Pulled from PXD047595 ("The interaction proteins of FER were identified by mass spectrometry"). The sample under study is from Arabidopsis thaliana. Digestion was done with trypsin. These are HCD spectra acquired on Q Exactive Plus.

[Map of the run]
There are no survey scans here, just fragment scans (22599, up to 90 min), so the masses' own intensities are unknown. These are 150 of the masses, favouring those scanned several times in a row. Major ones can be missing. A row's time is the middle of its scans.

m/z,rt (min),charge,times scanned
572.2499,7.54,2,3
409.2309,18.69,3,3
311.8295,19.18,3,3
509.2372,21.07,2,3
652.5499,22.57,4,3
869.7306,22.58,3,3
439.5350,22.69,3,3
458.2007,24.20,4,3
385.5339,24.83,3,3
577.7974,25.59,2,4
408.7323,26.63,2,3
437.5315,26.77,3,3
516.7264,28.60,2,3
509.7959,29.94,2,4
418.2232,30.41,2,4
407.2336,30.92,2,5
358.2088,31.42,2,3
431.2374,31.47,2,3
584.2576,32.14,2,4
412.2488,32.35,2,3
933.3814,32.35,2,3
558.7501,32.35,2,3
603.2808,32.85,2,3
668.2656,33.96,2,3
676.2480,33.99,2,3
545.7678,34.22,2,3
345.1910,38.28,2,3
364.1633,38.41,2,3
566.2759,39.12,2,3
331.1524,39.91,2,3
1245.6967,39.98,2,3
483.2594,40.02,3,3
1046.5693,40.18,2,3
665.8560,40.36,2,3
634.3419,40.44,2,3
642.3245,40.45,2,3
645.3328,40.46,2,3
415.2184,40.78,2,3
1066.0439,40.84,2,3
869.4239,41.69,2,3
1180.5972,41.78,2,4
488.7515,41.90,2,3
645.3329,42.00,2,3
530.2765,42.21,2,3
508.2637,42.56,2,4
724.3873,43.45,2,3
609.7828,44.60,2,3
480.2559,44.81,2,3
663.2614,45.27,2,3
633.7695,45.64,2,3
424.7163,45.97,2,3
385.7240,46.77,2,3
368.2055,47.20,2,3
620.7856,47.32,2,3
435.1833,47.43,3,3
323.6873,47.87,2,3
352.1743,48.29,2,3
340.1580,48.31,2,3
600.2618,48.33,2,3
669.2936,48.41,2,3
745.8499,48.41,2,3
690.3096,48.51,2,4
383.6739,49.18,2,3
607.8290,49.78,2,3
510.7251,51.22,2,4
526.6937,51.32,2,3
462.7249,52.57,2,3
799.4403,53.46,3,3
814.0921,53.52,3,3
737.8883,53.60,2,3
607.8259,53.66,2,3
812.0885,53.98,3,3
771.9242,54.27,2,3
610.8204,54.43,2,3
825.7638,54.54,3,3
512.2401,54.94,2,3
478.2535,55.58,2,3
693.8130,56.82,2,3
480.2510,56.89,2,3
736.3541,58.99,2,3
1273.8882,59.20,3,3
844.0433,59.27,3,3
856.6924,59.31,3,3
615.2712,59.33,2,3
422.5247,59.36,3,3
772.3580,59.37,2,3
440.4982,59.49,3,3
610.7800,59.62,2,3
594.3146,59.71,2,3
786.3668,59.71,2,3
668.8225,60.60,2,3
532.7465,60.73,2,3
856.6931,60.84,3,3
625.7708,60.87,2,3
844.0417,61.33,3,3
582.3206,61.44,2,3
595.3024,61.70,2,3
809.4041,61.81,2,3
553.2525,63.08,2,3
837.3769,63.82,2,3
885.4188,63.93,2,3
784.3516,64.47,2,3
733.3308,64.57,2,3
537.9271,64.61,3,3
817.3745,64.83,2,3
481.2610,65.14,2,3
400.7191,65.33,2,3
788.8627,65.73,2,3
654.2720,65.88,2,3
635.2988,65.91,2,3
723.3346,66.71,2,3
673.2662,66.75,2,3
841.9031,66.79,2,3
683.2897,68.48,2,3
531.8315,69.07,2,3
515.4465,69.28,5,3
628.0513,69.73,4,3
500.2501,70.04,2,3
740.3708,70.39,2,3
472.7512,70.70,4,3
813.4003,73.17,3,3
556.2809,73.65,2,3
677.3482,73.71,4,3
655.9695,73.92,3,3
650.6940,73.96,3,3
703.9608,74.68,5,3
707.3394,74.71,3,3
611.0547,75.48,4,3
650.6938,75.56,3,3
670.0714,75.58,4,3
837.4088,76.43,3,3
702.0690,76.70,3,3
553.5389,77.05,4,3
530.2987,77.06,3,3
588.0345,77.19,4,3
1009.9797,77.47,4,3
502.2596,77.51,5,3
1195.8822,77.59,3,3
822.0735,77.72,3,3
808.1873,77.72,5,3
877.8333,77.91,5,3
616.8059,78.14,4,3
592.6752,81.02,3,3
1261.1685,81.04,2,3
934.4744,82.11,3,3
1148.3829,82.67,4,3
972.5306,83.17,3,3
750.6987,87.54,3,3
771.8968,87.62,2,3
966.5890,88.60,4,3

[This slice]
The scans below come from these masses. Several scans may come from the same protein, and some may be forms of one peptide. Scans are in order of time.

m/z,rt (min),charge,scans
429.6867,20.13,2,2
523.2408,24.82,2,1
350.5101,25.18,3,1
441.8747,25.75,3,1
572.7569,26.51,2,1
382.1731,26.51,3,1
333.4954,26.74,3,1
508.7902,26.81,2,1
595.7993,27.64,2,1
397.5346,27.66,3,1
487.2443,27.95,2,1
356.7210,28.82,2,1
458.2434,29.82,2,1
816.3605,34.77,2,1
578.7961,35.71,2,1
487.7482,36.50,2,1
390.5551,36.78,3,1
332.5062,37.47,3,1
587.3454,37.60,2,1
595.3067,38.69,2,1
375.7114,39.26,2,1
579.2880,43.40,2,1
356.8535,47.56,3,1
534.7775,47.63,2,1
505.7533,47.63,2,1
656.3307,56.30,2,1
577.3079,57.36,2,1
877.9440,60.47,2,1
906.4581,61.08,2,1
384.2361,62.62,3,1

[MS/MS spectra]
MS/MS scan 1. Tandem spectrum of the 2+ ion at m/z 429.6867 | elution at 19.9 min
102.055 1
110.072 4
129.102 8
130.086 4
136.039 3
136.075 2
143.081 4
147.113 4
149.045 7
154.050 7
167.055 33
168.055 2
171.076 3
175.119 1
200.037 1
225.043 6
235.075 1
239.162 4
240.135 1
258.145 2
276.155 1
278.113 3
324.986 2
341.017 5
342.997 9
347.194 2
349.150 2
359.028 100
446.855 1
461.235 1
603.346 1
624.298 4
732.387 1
Identified fragments: y1 +K at 147.113; y2 +E at 276.155; y3 +A at 347.194; y4 +N at 461.235; y5 +Y at 624.298; b2 +SM[Oxidation] at 235.075; y1-18 at 129.102; y1-17 at 130.086; y2-18 at 258.145; b2-64 at 171.076; Imm-E at 102.055; Imm-Y at 136.075
Interpretation: SM[Oxidation]YNAEK (90%)
From: Small ribosomal subunit protein uS8z/uS8w (RPS15AA, P42798) (or a close relative)

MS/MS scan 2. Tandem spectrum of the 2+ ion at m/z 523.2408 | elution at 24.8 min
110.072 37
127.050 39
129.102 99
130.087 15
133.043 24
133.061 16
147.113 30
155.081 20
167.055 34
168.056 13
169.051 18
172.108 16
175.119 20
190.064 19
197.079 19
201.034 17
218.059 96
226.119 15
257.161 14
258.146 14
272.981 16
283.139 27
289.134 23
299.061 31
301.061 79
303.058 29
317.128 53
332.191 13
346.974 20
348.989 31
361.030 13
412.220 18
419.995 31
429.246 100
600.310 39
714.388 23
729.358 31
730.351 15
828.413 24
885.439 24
Identified fragments: y1 +K at 147.113; y3 +GQ at 332.191; y4 +P at 429.246; y6 +GN at 600.310; y7 +E at 729.358; y8 +V at 828.413; y9 +G at 885.439; b2 +C[Carbamidomethyl]G at 218.059; b3 +V at 317.128; y1-18 at 129.102; y1-17 at 130.087; y2-18 at 257.161; y2-17 at 258.146; y4-17 at 412.220; a1 at 133.043; a2 at 190.064; a3 at 289.134; int(PG) at 155.081; int(PGQ) at 283.139
Interpretation: C[Carbamidomethyl]GVEGNPGQK (99%)
From: Kunitz trypsin inhibitor 5 (KTI5, Q9LMU2)

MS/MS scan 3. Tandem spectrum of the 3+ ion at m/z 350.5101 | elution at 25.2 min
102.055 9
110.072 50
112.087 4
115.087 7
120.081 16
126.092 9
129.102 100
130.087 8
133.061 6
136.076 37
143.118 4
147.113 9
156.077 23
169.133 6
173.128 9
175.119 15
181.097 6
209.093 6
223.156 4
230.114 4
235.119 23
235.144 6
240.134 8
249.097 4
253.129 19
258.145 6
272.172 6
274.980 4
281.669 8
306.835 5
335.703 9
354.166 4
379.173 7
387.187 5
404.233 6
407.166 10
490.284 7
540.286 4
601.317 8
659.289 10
Identified fragments: y1 +H at 156.077; y2 +P at 253.129; y6 at 659.289; y2-18 at 235.119; a2 at 235.144; int(GPDH) at 407.166; Imm-H at 110.072; Imm-Y at 136.076
Interpretation: VYKGPDHPH (65%)
From: Large ribosomal subunit protein uL13c (RPL13, Q9SYL9), if the peptide is right

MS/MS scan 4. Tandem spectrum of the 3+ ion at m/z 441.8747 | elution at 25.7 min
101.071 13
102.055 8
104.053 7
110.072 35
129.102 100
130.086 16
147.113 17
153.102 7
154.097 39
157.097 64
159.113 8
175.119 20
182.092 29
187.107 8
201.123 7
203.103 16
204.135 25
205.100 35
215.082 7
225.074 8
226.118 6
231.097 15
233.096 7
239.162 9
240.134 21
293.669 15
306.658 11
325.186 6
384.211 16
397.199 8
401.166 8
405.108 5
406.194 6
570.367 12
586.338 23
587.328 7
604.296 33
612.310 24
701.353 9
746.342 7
Identified fragments: y1 +K at 147.113; y2 +G at 204.135; y4 +SD at 406.194; y6 +PT at 604.296; b2 +TM at 233.096; y1-18 at 129.102; y1-17 at 130.086; y2-17 at 187.107; b2-18 at 215.082; a2 at 205.100; int(PTSD) at 401.166; Imm-E at 102.055; Imm-M at 104.053
Interpretation: TMTEEKPTSDGK (90%)
From: Vesicle-associated protein 4-2 (PVA42, Q8VYN2)

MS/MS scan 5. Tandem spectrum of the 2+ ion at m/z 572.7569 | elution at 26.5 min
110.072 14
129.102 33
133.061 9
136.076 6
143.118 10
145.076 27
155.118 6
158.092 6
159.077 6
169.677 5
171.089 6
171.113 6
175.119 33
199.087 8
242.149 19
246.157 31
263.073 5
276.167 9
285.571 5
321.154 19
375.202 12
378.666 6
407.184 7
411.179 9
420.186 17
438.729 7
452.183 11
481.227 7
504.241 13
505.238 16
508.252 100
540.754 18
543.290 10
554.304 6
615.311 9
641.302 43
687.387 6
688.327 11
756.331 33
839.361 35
Identified fragments: y1 +R at 175.119; y2 +A at 246.157; y3 +E at 375.202; y4 +E at 504.241; y5 +H at 641.302; y5(2+) at 321.154; y6 +D at 756.331; y6(2+) at 378.666; y7(2+) +M[Oxidation] at 452.183; b3 +AGI at 242.149; y1-17 at 158.092; y7-64 at 839.361; y7-64(2+) at 420.186; precursor-64(2+) at 540.754; Imm-H at 110.072
Interpretation: AGIM[Oxidation]DHEEAR (99%)
From: Small ribosomal subunit protein uS8z/uS8w (RPS15AA, P42798) (or a close relative)

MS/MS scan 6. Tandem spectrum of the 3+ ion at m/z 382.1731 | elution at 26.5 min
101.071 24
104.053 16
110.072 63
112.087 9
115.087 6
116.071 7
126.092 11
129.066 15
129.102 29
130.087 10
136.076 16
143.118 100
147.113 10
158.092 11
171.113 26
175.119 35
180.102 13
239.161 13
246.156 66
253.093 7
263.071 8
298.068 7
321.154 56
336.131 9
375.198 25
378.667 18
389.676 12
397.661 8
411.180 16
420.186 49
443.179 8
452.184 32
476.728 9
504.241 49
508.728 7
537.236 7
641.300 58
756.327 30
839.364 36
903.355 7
The same neutral mass as scan 5, at another charge and at about the same time. The peaks in common include that scan's y2, y3, y4, y5, y5(2+), y6, y6(2+) and y7(2+).
Identified fragments: y1 +R at 175.119; y2 +A at 246.156; y3 +E at 375.198; y4 +E at 504.241; y5 +H at 641.300; y5(2+) at 321.154; y6 +D at 756.327; y6(2+) at 378.667; y7 +M[Oxidation] at 903.355; y7(2+) at 452.184; y8(2+) +I at 508.728; y9(2+) +G at 537.236; b2 +AG at 129.066; y1-17 at 158.092; y7-64 at 839.364; y7-64(2+) at 420.186; y7-18(2+) at 443.179; y8-64(2+) at 476.728; a2 at 101.071; int(GI-28) at 143.118; int(GI) at 171.113; int(DH) at 253.093; int(M[Oxidation]D) at 263.071; Imm-M at 104.053; Imm-H at 110.072; Imm-R-17 at 112.087
Interpretation: AGIM[Oxidation]DHEEAR (99%)
From: Small ribosomal subunit protein uS8z/uS8w (RPS15AA, P42798) (or a close relative)

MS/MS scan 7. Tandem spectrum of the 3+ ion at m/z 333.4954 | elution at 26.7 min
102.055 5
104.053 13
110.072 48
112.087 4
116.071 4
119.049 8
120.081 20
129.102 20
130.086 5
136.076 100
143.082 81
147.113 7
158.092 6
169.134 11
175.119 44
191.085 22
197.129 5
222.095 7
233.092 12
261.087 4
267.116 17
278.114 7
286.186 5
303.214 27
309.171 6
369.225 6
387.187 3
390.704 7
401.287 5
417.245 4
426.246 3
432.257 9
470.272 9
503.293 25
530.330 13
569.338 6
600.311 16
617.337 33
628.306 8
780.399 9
Identified fragments: y1 +R at 175.119; y2 +K at 303.214; y3 +E at 432.257; y4 +A at 503.293; y5 +N at 617.337; y5(2+) at 309.171; y6 +Y at 780.399; y6(2+) at 390.704; y1-17 at 158.092; y2-17 at 286.186; y5-17 at 600.311; a2 at 191.085; int(YN) at 278.114; Imm-E at 102.055; Imm-M at 104.053; Imm-R-17 at 112.087; Imm-Y at 136.076
Interpretation: SMYNAEKR (99%)
From: Small ribosomal subunit protein uS8z/uS8w (RPS15AA, P42798) (or a close relative)

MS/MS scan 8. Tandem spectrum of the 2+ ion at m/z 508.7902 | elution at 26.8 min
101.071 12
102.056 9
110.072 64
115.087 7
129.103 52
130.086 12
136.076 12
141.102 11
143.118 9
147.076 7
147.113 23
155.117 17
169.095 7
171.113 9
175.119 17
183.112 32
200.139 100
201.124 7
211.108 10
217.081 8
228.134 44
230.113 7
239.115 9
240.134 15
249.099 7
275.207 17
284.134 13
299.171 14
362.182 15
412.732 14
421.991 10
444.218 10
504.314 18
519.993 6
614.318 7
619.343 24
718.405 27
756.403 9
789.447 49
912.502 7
Identified fragments: y1 +K at 147.113; y2 +K at 275.207; y4 +TQ at 504.314; y5 +D at 619.343; y6 +V at 718.405; y7 +A at 789.447; b2 +NL at 228.134; b3 +A at 299.171; b6 +VDT at 614.318; y1-18 at 129.103; y1-17 at 130.086; b2-17 at 211.108; a2 at 200.139; int(AV-28) at 143.118; int(AV) at 171.113; int(DT) at 217.081; int(TQ) at 230.113; Imm-Q at 101.071
Interpretation: NLAVDTQKK (99%)
From: Alba DNA/RNA-binding protein (IRP5, Q9LP53)

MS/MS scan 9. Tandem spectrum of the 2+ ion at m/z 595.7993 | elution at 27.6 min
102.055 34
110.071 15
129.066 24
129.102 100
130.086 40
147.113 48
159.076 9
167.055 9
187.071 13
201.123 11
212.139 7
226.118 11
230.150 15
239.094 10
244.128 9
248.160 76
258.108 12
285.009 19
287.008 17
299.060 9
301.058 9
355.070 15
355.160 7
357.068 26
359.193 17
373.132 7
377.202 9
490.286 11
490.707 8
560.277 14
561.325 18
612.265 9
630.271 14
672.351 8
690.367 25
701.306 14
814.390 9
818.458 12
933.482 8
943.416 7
Identified fragments: y1 +K at 147.113; y2 +T at 248.160; y3 +E at 377.202; y4 +L at 490.286; y5 +A at 561.325; y6 +E at 690.367; y7 +K at 818.458; y8 +D at 933.482; y10(2+) +GE at 560.277; b2 +AG at 129.066; b3 +E at 258.108; b4 +D at 373.132; b6 +KE at 630.271; b7 +A at 701.306; b8 +L at 814.390; y1-18 at 129.102; y1-17 at 130.086; y2-18 at 230.150; y3-18 at 359.193; y6-18 at 672.351; b6-18 at 612.265; int(GE-28) at 159.076; int(GE) at 187.071; int(DK) at 244.128; Imm-E at 102.055
Interpretation: AGEDKEALETK (99%)
From: MAR-binding filament-like protein 1 (MFP1, Q9LW85)

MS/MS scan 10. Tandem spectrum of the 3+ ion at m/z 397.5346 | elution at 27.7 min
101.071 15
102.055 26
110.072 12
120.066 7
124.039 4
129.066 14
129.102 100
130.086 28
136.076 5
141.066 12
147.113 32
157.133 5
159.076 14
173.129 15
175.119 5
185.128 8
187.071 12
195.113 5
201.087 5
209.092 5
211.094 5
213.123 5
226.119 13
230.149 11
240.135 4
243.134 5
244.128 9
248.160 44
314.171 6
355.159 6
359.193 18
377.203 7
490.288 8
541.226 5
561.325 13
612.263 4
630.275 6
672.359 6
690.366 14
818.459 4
The same neutral mass as scan 9, in a different charge state and at about the same time. Shared peaks include that scan's b6, y1, y2, y3, y4, y5, y6 and y7.
Identified fragments: y1 +K at 147.113; y2 +T at 248.160; y3 +E at 377.203; y4 +L at 490.288; y5 +A at 561.325; y6 +E at 690.366; y7 +K at 818.459; b2 +AG at 129.066; b6 at 630.275; y1-18 at 129.102; y1-17 at 130.086; y2-18 at 230.149; y3-18 at 359.193; y6-18 at 672.359; b6-18 at 612.263; a2 at 101.071; int(AL-28) at 157.133; int(GE-28) at 159.076; int(AL) at 185.128; int(GE) at 187.071; int(EA) at 201.087; int(LE) at 243.134; int(DK) at 244.128; int(EAL) at 314.171; Imm-E at 102.055
Interpretation: AGEDKEALETK (99%)
From: MAR-binding filament-like protein 1 (MFP1, Q9LW85)

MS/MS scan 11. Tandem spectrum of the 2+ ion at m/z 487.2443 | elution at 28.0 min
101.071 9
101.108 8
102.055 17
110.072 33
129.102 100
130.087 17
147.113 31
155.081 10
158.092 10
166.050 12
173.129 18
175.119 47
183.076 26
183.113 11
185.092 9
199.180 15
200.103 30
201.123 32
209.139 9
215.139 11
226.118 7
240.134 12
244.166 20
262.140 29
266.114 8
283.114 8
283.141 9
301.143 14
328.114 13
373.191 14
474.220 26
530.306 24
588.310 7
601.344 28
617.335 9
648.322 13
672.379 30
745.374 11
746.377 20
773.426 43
Identified fragments: y1 +K at 147.113; y2 +D at 262.140; y4 +PD at 474.220; y1-18 at 129.102; y1-17 at 130.087; b2-18 at 240.134; a1 at 101.108; Imm-E at 102.055
Interpretation: KEELPDDK (90%)
From: Sec-independent protein translocase protein TATC, chloroplastic (TATC, Q9SJV5)

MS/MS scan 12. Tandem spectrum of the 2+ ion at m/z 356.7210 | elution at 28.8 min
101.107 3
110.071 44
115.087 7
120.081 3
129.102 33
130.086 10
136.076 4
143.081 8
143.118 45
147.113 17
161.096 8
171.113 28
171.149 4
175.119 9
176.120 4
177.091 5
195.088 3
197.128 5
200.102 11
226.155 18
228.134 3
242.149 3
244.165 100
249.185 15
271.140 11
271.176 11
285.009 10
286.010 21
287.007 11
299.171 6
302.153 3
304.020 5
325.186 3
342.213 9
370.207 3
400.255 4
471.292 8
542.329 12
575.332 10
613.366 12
Identified fragments: y1 +K at 147.113; y2 +P at 244.165; y4 +LN at 471.292; y5 +A at 542.329; b2 +AV at 171.113; b3 +A at 242.149; y1-18 at 129.102; y1-17 at 130.086; y2-18 at 226.155; a2 at 143.118; int(LN) at 228.134; int(ALN) at 299.171; int(LNP) at 325.186; Imm-K at 101.107
Interpretation: AVALNPK (50%); or VAAAVPGK (5%)
Different peptides fit this precursor.

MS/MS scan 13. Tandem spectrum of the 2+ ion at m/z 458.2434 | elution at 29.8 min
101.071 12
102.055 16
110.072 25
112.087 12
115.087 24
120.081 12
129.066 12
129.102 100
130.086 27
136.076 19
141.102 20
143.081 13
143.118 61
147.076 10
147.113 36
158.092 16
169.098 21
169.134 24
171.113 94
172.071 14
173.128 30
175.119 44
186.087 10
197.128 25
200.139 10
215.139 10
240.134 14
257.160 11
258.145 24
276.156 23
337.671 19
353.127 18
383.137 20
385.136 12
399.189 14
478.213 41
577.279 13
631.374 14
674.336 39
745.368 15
Identified fragments: y1 +K at 147.113; y2 +E at 276.156; y4 +SD at 478.213; y5 +V at 577.279; y6 +P at 674.336; y6(2+) at 337.671; y7 +A at 745.368; b2 +VA at 171.113; y1-18 at 129.102; y1-17 at 130.086; y2-18 at 258.145; a2 at 143.118; int(AA-28) at 115.087; int(AP-28) at 141.102; int(AA) at 143.081; int(AP) at 169.098; int(PV-28) at 169.134; int(PV) at 197.128; int(AAP) at 240.134; int(PVSD) at 399.189; Imm-E at 102.055
Interpretation: VAAPVSDEK (99%)
From: Patellin-1 (PATL1, Q56WK6)

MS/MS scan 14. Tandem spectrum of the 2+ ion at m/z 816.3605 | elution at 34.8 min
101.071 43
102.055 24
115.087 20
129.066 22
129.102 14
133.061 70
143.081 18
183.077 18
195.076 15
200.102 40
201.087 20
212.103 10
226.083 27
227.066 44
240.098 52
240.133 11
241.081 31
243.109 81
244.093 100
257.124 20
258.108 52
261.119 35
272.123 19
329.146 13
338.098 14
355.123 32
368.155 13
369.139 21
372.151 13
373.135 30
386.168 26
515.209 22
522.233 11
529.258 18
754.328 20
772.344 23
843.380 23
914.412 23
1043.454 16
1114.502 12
Identified fragments: y1 +N at 133.061; y2 +Q at 261.119; b2 +AA at 143.081; b3 +N at 257.124; b4 +E at 386.168; b5 +E at 515.209; b7 +KE at 772.344; b8 +A at 843.380; b9 +A at 914.412; b10 +E at 1043.454; b10(2+) at 522.233; b11 +A at 1114.502; y2-18 at 243.109; y2-17 at 244.093; y3-18 at 372.151; y3-17 at 373.135; b3-17 at 240.098; b4-18 at 368.155; b4-17 at 369.139; b7-18 at 754.328; a2 at 115.087; int(EA-18) at 183.077; int(AQ) at 200.102; int(EA) at 201.087; int(QE) at 258.108; int(EAA) at 272.123; int(EAQ) at 329.146; Imm-Q at 101.071; Imm-E at 102.055
Interpretation: AANEEKEAAEAQEQN (99%)
From: Alba DNA/RNA-binding protein (IRP5, Q9LP53)

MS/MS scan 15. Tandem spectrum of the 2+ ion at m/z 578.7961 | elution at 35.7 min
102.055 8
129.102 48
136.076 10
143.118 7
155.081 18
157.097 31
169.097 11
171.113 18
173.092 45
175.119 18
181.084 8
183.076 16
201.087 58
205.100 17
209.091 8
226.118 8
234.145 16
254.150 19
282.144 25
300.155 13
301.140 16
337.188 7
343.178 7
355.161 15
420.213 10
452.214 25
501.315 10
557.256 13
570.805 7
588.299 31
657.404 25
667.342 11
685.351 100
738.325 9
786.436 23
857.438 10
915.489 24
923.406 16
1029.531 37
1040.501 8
Identified fragments: y2 +SK at 234.145; y4 +AD at 420.213; y6 +PA at 588.299; y7 +P at 685.351; y7(2+) at 343.178; y9 +AT at 857.438; b2 +EA at 201.087; b3 +V at 300.155; y1-18 at 129.102; y7-18 at 667.342; b2-18 at 183.076; b3-18 at 282.144; a1 at 102.055; a2 at 173.092; int(AV-28) at 143.118; int(PA) at 169.097; int(AV) at 171.113; int(PPAA) at 337.188; int(PAAD) at 355.161; int(PPAAD) at 452.214
Interpretation: EAVATPPAADSK (99%)
From: Elongation factor 1-delta 1 (At1g30230, P48006) (or a close relative)

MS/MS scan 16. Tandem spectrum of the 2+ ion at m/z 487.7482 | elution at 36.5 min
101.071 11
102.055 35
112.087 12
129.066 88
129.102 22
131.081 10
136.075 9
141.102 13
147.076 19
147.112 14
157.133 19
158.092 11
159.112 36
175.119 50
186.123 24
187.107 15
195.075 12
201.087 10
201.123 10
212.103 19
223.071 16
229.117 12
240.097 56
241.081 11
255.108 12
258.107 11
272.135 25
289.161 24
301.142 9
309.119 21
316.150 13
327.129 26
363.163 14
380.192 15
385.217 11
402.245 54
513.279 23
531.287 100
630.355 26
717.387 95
Identified fragments: y1 +R at 175.119; y2 +N at 289.161; y3 +L at 402.245; y4 +E at 531.287; y5 +V at 630.355; y6 +S at 717.387; b2 +EQ at 258.107; y1-17 at 158.092; y2-17 at 272.135; y3-17 at 385.217; y4-18 at 513.279; b2-18 at 240.097; b2-17 at 241.081; b3-18 at 327.129; a1 at 102.055; int(SV-28) at 159.112; int(SV) at 187.107; int(VE-28) at 201.123; int(VE) at 229.117; int(SVE) at 316.150; Imm-Q at 101.071; Imm-R-17 at 112.087
Interpretation: EQSVELNR (99%)
From: Photosystem II reaction center protein L (psbL, P60129)

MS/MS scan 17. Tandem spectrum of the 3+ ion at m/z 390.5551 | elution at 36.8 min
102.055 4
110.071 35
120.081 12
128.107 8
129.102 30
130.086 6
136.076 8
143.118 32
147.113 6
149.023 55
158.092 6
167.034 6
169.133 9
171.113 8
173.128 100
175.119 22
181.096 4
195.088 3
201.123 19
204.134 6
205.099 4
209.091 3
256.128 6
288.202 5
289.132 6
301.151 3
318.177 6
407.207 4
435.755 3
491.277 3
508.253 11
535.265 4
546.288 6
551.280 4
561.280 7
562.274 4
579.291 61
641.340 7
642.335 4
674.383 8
Identified fragments: y1 +K at 147.113; y2 +G at 204.134; y3 +N at 318.177; y5 +DI at 546.288; y6 +K at 674.383; y8(2+) +PV at 435.755; b2 +AV at 171.113; y1-18 at 129.102; y1-17 at 130.086; y3-17 at 301.151; y9-18(2+) at 491.277; a2 at 143.118; Imm-E at 102.055
Interpretation: AVEPVKDINGK (98%)
From: Kunitz trypsin inhibitor 5 (KTI5, Q9LMU2)

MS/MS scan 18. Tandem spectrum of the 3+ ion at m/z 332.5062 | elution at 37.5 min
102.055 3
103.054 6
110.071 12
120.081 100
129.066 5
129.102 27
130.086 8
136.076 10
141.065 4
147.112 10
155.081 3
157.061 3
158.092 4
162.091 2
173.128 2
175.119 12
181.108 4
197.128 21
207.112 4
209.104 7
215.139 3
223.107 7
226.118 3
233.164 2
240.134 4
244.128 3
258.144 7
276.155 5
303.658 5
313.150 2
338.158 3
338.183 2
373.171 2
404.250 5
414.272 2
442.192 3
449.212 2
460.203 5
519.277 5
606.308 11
Identified fragments: y1 +K at 147.112; y2 +E at 276.155; y3 +K at 404.250; y4 +D at 519.277; y5 +S at 606.308; y5(2+) at 303.658; y1-18 at 129.102; y1-17 at 130.086; y2-18 at 258.144; a1 at 102.055; a2 at 215.139; int(DK) at 244.128; int(DKE) at 373.171; int(SDKE) at 460.203; Imm-F at 120.081
Interpretation: ELFSDKEK (50%); or EIFSDKEK (50%)
I/L variants: identical fragment masses.
From: Patellin-1 (PATL1, Q56WK6) (or a close relative)

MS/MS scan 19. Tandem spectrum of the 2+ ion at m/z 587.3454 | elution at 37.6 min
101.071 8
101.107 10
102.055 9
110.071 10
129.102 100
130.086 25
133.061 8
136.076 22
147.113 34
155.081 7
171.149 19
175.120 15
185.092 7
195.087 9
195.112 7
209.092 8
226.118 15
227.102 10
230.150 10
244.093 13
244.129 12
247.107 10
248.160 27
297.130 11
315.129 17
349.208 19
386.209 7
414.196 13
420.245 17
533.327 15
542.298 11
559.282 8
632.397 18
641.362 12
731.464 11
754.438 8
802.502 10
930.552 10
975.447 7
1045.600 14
Identified fragments: y1 +K at 147.113; y2 +T at 248.160; y3 +T at 349.208; y4 +A at 420.245; y5 +L at 533.327; y6 +V at 632.397; y7 +V at 731.464; y8 +A at 802.502; y9 +Q at 930.552; b2 +KD at 244.129; b5 +QAV at 542.298; b6 +V at 641.362; b7 +L at 754.438; y1-18 at 129.102; y1-17 at 130.086; y2-18 at 230.150; b2-18 at 226.118; b2-17 at 227.102; a1 at 101.107; int(DQ) at 244.093; int(DQA) at 315.129; int(DQAV) at 414.196; Imm-Q at 101.071
Interpretation: KDQAVVLATTK (99%)
From: Large ribosomal subunit protein eL28z (RPL28A, O82204)

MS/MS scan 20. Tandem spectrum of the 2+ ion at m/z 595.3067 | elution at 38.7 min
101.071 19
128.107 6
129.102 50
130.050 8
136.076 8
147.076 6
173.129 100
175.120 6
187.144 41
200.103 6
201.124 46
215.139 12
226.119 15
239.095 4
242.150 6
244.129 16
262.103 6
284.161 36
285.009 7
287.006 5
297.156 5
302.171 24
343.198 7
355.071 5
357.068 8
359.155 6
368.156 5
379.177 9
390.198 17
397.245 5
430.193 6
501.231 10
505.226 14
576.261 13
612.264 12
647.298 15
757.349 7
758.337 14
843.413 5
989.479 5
Identified fragments: y1 +Q at 147.076; y2 +D at 262.103; y3 +K at 390.198; y4 +D at 505.226; y5 +A at 576.261; y6 +A at 647.298; b2 +TV at 201.124; b3 +T at 302.171; y1-17 at 130.050; y7-18 at 757.349; y7-17 at 758.337; y7-18(2+) at 379.177; b3-18 at 284.161; b4-18 at 397.245; a2 at 173.129; int(TI-28) at 187.144; int(QA) at 200.103; int(TI) at 215.139; int(IQ) at 242.150; int(DK) at 244.129; int(TIQ) at 343.198; int(DKD) at 359.155; int(ADKD) at 430.193; Imm-Q at 101.071
Interpretation: TVTIQAADKDQ (99%)
From: Large ribosomal subunit protein eL28z (RPL28A, O82204)

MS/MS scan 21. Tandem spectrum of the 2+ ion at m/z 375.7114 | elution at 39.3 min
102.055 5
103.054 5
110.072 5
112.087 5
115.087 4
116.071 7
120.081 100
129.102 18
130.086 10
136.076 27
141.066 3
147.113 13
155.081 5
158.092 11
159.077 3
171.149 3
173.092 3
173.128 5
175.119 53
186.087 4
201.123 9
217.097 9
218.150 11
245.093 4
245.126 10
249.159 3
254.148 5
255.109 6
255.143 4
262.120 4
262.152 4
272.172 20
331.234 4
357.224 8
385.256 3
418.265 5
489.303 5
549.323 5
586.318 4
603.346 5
Identified fragments: y1 +K at 147.113; y2 +A at 218.150; y3 +L at 331.234; y4 +S at 418.265; y5 +A at 489.303; y6 +N at 603.346; b2 +FN at 262.120; y1-18 at 129.102; y1-17 at 130.086; y2-17 at 201.123; y6-17 at 586.318; b2-17 at 245.093; int(AS-18) at 141.066; int(NA-28) at 158.092; int(AS) at 159.077; int(NA) at 186.087; Imm-F at 120.081
Interpretation: FNASLAK (99%)
From: MAR-binding filament-like protein 1 (MFP1, Q9LW85)

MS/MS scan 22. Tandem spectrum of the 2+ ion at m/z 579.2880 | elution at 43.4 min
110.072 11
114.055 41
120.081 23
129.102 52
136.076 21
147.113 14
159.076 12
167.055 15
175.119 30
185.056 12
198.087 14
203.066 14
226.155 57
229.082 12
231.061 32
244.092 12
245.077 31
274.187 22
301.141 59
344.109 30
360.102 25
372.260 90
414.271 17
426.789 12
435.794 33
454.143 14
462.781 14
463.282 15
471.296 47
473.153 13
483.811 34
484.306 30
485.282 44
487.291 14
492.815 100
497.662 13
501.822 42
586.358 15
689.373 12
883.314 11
Identified fragments: y1 +K at 147.113; y3 +PK at 372.260; y4 +D at 487.291; y5 +V at 586.358; b1 +[Acetyl]-A at 114.055; b2 +D at 229.082; b3 +D at 344.109; b4 +E at 473.153; y1-18 at 129.102; int(DDE) at 360.102
Interpretation: [Acetyl]-ADDEVVDPKK (99%)
From: Cytochrome b-c1 complex subunit 6-1, mitochondrial (QCR6-1, Q0WWE3)

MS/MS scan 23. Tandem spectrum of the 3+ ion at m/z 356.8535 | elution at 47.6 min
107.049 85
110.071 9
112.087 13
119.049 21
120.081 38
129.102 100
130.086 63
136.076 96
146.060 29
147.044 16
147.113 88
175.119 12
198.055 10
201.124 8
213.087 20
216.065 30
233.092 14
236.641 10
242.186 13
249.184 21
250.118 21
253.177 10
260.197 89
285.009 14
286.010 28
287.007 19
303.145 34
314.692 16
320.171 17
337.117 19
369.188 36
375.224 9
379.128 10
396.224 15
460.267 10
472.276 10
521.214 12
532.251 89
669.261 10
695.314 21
Identified fragments: y1 +K at 147.113; y2 +L at 260.197; y3 +D at 375.224; y4 +P at 472.276; y4(2+) at 236.641; y5(2+) +R at 314.692; y6(2+) +Y at 396.224; y1-18 at 129.102; y1-17 at 130.086; y2-18 at 242.186; a2 at 250.118; int(RPD) at 369.188; int(YRPD) at 532.251; Imm-R-17 at 112.087; Imm-Y at 136.076
Interpretation: NYYRPDLK (99%)
From: Large ribosomal subunit protein eL28z (RPL28A, O82204) (or a close relative)

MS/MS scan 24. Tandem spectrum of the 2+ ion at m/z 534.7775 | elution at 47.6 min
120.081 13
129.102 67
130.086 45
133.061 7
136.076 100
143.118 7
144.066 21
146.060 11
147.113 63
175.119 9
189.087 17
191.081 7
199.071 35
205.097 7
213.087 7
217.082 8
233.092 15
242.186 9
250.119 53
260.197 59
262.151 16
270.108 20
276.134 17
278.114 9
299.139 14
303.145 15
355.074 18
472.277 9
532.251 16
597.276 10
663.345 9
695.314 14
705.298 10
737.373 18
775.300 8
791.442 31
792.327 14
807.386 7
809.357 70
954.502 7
The same neutral mass as scan 23, in a different charge state and at about the same time. The peaks in common include that scan's y1, y2 and y4.
Identified fragments: y1 +K at 147.113; y2 +L at 260.197; y4 +PD at 472.277; y6 +YR at 791.442; y7 +Y at 954.502; b2 +NY at 278.114; b4 +YR at 597.276; b6 +PD at 809.357; y1-18 at 129.102; y1-17 at 130.086; y2-18 at 242.186; b6-17 at 792.327; a2 at 250.119; int(PD) at 213.087; int(YRPD) at 532.251; Imm-Y at 136.076
Interpretation: NYYRPDLK (98%)
From: Large ribosomal subunit protein eL28z (RPL28A, O82204) (or a close relative)

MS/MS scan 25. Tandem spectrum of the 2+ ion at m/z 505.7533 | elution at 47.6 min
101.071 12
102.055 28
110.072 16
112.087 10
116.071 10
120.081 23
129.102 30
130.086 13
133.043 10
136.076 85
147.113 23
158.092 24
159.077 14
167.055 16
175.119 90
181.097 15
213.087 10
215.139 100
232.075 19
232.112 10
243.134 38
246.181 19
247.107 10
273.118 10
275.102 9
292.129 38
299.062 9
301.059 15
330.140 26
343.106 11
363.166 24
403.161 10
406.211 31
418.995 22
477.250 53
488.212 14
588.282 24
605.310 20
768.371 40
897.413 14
Identified fragments: y1 +K at 147.113; y2 +V at 246.181; y3 +C[Carbamidomethyl] at 406.211; y4 +A at 477.250; y5 +Q at 605.310; y6 +Y at 768.371; y7 +E at 897.413; b2 +LE at 243.134; y1-18 at 129.102; y1-17 at 130.086; y5-17 at 588.282; a2 at 215.139; int(AC[Carbamidomethyl]) at 232.075; int(YQ) at 292.129; int(YQA) at 363.166; Imm-Q at 101.071; Imm-E at 102.055; Imm-C(cam) at 133.043; Imm-Y at 136.076
Interpretation: LEYQAC[Carbamidomethyl]VK (99%)
From: Cytochrome b-c1 complex subunit 6-1, mitochondrial (QCR6-1, Q0WWE3) (or a close relative)

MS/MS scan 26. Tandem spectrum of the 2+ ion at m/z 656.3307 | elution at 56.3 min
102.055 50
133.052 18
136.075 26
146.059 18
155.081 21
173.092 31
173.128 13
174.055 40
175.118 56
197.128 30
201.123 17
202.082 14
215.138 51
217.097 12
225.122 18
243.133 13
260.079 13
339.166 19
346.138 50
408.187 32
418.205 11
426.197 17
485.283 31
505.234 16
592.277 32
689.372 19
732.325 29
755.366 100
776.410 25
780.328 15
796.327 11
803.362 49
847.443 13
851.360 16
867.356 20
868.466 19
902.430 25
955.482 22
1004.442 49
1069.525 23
Identified fragments: y1 +R at 175.118; y6 at 755.366; y8 +SI at 955.482; y9 +N at 1069.525; b2 +EL at 243.133; b2-18 at 225.122; b3-18 at 339.166; b4-18 at 426.197; a1 at 102.055; a2 at 215.138; Imm-Y at 136.075
Interpretation: ELNSIYTQTSR (99%)
From: MAR-binding filament-like protein 1 (MFP1, Q9LW85)

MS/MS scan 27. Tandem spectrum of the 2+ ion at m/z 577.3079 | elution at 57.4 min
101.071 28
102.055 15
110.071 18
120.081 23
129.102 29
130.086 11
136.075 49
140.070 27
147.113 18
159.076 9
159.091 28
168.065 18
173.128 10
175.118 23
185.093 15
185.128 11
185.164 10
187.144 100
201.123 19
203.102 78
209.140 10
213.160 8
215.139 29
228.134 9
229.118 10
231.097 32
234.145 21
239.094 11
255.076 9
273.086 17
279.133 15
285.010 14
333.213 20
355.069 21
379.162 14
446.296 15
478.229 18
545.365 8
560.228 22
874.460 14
Identified fragments: y1 +K at 147.113; y2 +S at 234.145; y3 +V at 333.213; y4 +I at 446.296; y5 +V at 545.365; b2 +TE at 231.097; y1-18 at 129.102; y1-17 at 130.086; a2 at 203.102; int(GSYA) at 379.162; Imm-E at 102.055; Imm-Y at 136.075
Interpretation: TEGSYAVIVSK (99%)
From: Patellin-1 (PATL1, Q56WK6)

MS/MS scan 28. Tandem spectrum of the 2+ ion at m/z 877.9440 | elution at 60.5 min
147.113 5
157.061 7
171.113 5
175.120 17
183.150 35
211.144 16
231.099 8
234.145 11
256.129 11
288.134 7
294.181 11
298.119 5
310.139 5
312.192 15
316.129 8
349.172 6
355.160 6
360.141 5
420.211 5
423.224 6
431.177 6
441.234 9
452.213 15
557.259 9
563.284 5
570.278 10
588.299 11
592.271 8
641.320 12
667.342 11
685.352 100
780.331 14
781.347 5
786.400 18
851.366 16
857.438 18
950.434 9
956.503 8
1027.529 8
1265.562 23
Compared with scan 15, the neutral mass is about 598.30 Da heavier. Shared peaks include that scan's y2, y4, y6, y7 and y9.
Identified fragments: y1 +K at 147.113; y2 +S at 234.145; y3 +D at 349.172; y4 +A at 420.211; y6 +PA at 588.299; y7 +P at 685.352; y8 +T at 786.400; y9 +A at 857.438; y10 +V at 956.503; b3 +SAP at 256.129; y7-18 at 667.342; int(AV) at 171.113; int(PI-28) at 183.150; int(PI) at 211.144; int(TE) at 231.099; int(PIT-18) at 294.181; int(PIT) at 312.192; int(PAAD) at 355.160; int(TEE) at 360.141; int(TEEA) at 431.177; int(PITE) at 441.234; int(PPAAD) at 452.213; int(PITEE) at 570.278
Interpretation: SAPITEEAVATPPAADSK (99%)
From: Elongation factor 1-delta 1 (At1g30230, P48006)

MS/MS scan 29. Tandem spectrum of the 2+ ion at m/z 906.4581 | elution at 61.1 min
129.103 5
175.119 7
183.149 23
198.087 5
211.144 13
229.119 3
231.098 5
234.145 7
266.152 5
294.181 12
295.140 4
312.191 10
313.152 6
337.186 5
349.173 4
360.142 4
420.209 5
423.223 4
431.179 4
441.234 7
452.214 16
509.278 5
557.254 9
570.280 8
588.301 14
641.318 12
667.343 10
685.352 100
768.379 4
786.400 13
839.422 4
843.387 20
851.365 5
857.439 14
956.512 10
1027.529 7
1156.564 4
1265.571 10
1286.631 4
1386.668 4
Compared with scan 28, this peptide measures about 57.03 Da heavier. The peaks in common include scan 28's y2, y3, y4, y6, y7, y8, y9 and y10. Moved by the same mass: that scan's b3 to 313.152 (b4 here).
Identified fragments: y2 +SK at 234.145; y3 +D at 349.173; y4 +A at 420.209; y6 +PA at 588.301; y7 +P at 685.352; y8 +T at 786.400; y9 +A at 857.439; y10 +V at 956.512; y14 at 1386.668; b4 at 313.152; y1-18 at 129.103; y7-18 at 667.343; y9-18 at 839.422; b3-18 at 198.087; b4-18 at 295.140; b6-18 at 509.278; int(PI-28) at 183.149; int(PI) at 211.144; int(TE) at 231.098; int(PPA) at 266.152; int(PIT-18) at 294.181; int(PIT) at 312.191; int(PPAA) at 337.186; int(TEE) at 360.142; int(TEEA) at 431.179; int(PITE) at 441.234; int(PPAAD) at 452.214; int(PITEE) at 570.280; int(PITEEA) at 641.318
Interpretation: GSAPITEEAVATPPAADSK (99%)
From: Elongation factor 1-delta 1 (At1g30230, P48006)

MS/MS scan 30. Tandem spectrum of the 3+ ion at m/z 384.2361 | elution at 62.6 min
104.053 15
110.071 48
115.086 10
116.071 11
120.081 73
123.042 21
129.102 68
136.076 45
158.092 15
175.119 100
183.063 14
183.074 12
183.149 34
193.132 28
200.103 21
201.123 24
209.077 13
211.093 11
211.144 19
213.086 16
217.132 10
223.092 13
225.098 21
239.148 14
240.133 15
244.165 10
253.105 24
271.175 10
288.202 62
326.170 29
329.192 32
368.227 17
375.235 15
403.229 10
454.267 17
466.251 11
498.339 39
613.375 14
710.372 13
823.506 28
Identified fragments: y1 +R at 175.119; y2 +I at 288.202; y3(2+) +P at 193.132; y4 +L at 498.339; y7 +PLD at 823.506; b2 +AQ at 200.103; y1-17 at 158.092; y2-17 at 271.175; y3-17 at 368.227; b2-17 at 183.074; int(PLD) at 326.170; int(KPLD) at 454.267
Interpretation: AQKPLDLPIR (99%)
From: Large ribosomal subunit protein uL13c (RPL13, Q9SYL9)

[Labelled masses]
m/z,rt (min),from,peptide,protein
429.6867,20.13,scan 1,SM[Oxidation]YNAEK,RPS15AA (or a close relative)
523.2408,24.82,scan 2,C[Carbamidomethyl]GVEGNPGQK,KTI5
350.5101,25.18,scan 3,VYKGPDHPH (uncertain),"RPL13, if the peptide is right"
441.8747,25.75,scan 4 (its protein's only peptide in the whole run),TMTEEKPTSDGK,PVA42 (rests on one peptide)
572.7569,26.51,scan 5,AGIM[Oxidation]DHEEAR,RPS15AA (or a close relative)
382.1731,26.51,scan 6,AGIM[Oxidation]DHEEAR,RPS15AA (or a close relative)
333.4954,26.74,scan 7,SMYNAEKR,RPS15AA (or a close relative)
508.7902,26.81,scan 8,NLAVDTQKK,IRP5
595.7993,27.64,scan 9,AGEDKEALETK,MFP1
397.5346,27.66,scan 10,AGEDKEALETK,MFP1
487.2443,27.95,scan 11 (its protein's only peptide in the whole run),KEELPDDK,TATC (rests on one peptide)
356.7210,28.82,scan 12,AVALNPK (uncertain),-
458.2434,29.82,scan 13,VAAPVSDEK,PATL1
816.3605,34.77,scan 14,AANEEKEAAEAQEQN,IRP5
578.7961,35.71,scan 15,EAVATPPAADSK,At1g30230 (or a close relative)
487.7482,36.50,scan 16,EQSVELNR,psbL
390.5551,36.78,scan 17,AVEPVKDINGK,KTI5
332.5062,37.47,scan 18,ELFSDKEK (I or L uncertain),PATL1 (or a close relative)
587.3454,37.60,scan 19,KDQAVVLATTK,RPL28A
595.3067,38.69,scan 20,TVTIQAADKDQ,RPL28A
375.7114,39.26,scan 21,FNASLAK,MFP1
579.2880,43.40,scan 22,[Acetyl]-ADDEVVDPKK,QCR6-1
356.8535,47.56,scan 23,NYYRPDLK,RPL28A (or a close relative)
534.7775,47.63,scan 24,NYYRPDLK,RPL28A (or a close relative)
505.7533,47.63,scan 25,LEYQAC[Carbamidomethyl]VK,QCR6-1 (or a close relative)
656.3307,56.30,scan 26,ELNSIYTQTSR,MFP1
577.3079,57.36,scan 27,TEGSYAVIVSK,PATL1
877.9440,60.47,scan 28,SAPITEEAVATPPAADSK,At1g30230
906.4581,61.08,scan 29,GSAPITEEAVATPPAADSK,At1g30230
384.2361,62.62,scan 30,AQKPLDLPIR,RPL13

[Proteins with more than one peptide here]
- Scans 1, 5, 6 and 7: 3 peptides of Small ribosomal subunit protein uS8z/uS8w (RPS15AA, P42798). These scans cover residues 13-20 and 108-117 of its 130 residues. Each could also come from a close relative.
- Scans 2 and 17: 2 peptides of Kunitz trypsin inhibitor 5 (KTI5, Q9LMU2). These scans cover residues 25-35 and 127-136 of its 196 residues.
- Scans 8 and 14: 2 peptides of Alba DNA/RNA-binding protein (IRP5, Q9LP53). These scans cover residues 12-20 and 116-130 of its 130 residues.
- Scans 9, 10, 21 and 26: 3 peptides of MAR-binding filament-like protein 1 (MFP1, Q9LW85). These scans cover residues 246-256, 288-294 and 301-311 of its 726 residues.
- Scans 13, 18 and 27: 3 peptides of Patellin-1 (PATL1, Q56WK6). These scans cover residues 40-48, 330-337 and 518-528 of its 573 residues. 1 of the peptides could also come from a close relative.
- Scans 15, 28 and 29: 3 peptides of Elongation factor 1-delta 1 (At1g30230, P48006). These scans cover residues 80-98 of its 231 residues. 1 of the peptides could also come from a close relative.
- Scans 19, 20, 23 and 24: 3 peptides of Large ribosomal subunit protein eL28z (RPL28A, O82204). These scans cover residues 56-74 and 108-115 of its 143 residues. 1 of the peptides could also come from a close relative.
- Scans 22 and 25: 2 peptides of Cytochrome b-c1 complex subunit 6-1, mitochondrial (QCR6-1, Q0WWE3). These scans cover residues 2-11 and 26-33 of its 69 residues. 1 of the peptides could also come from a close relative.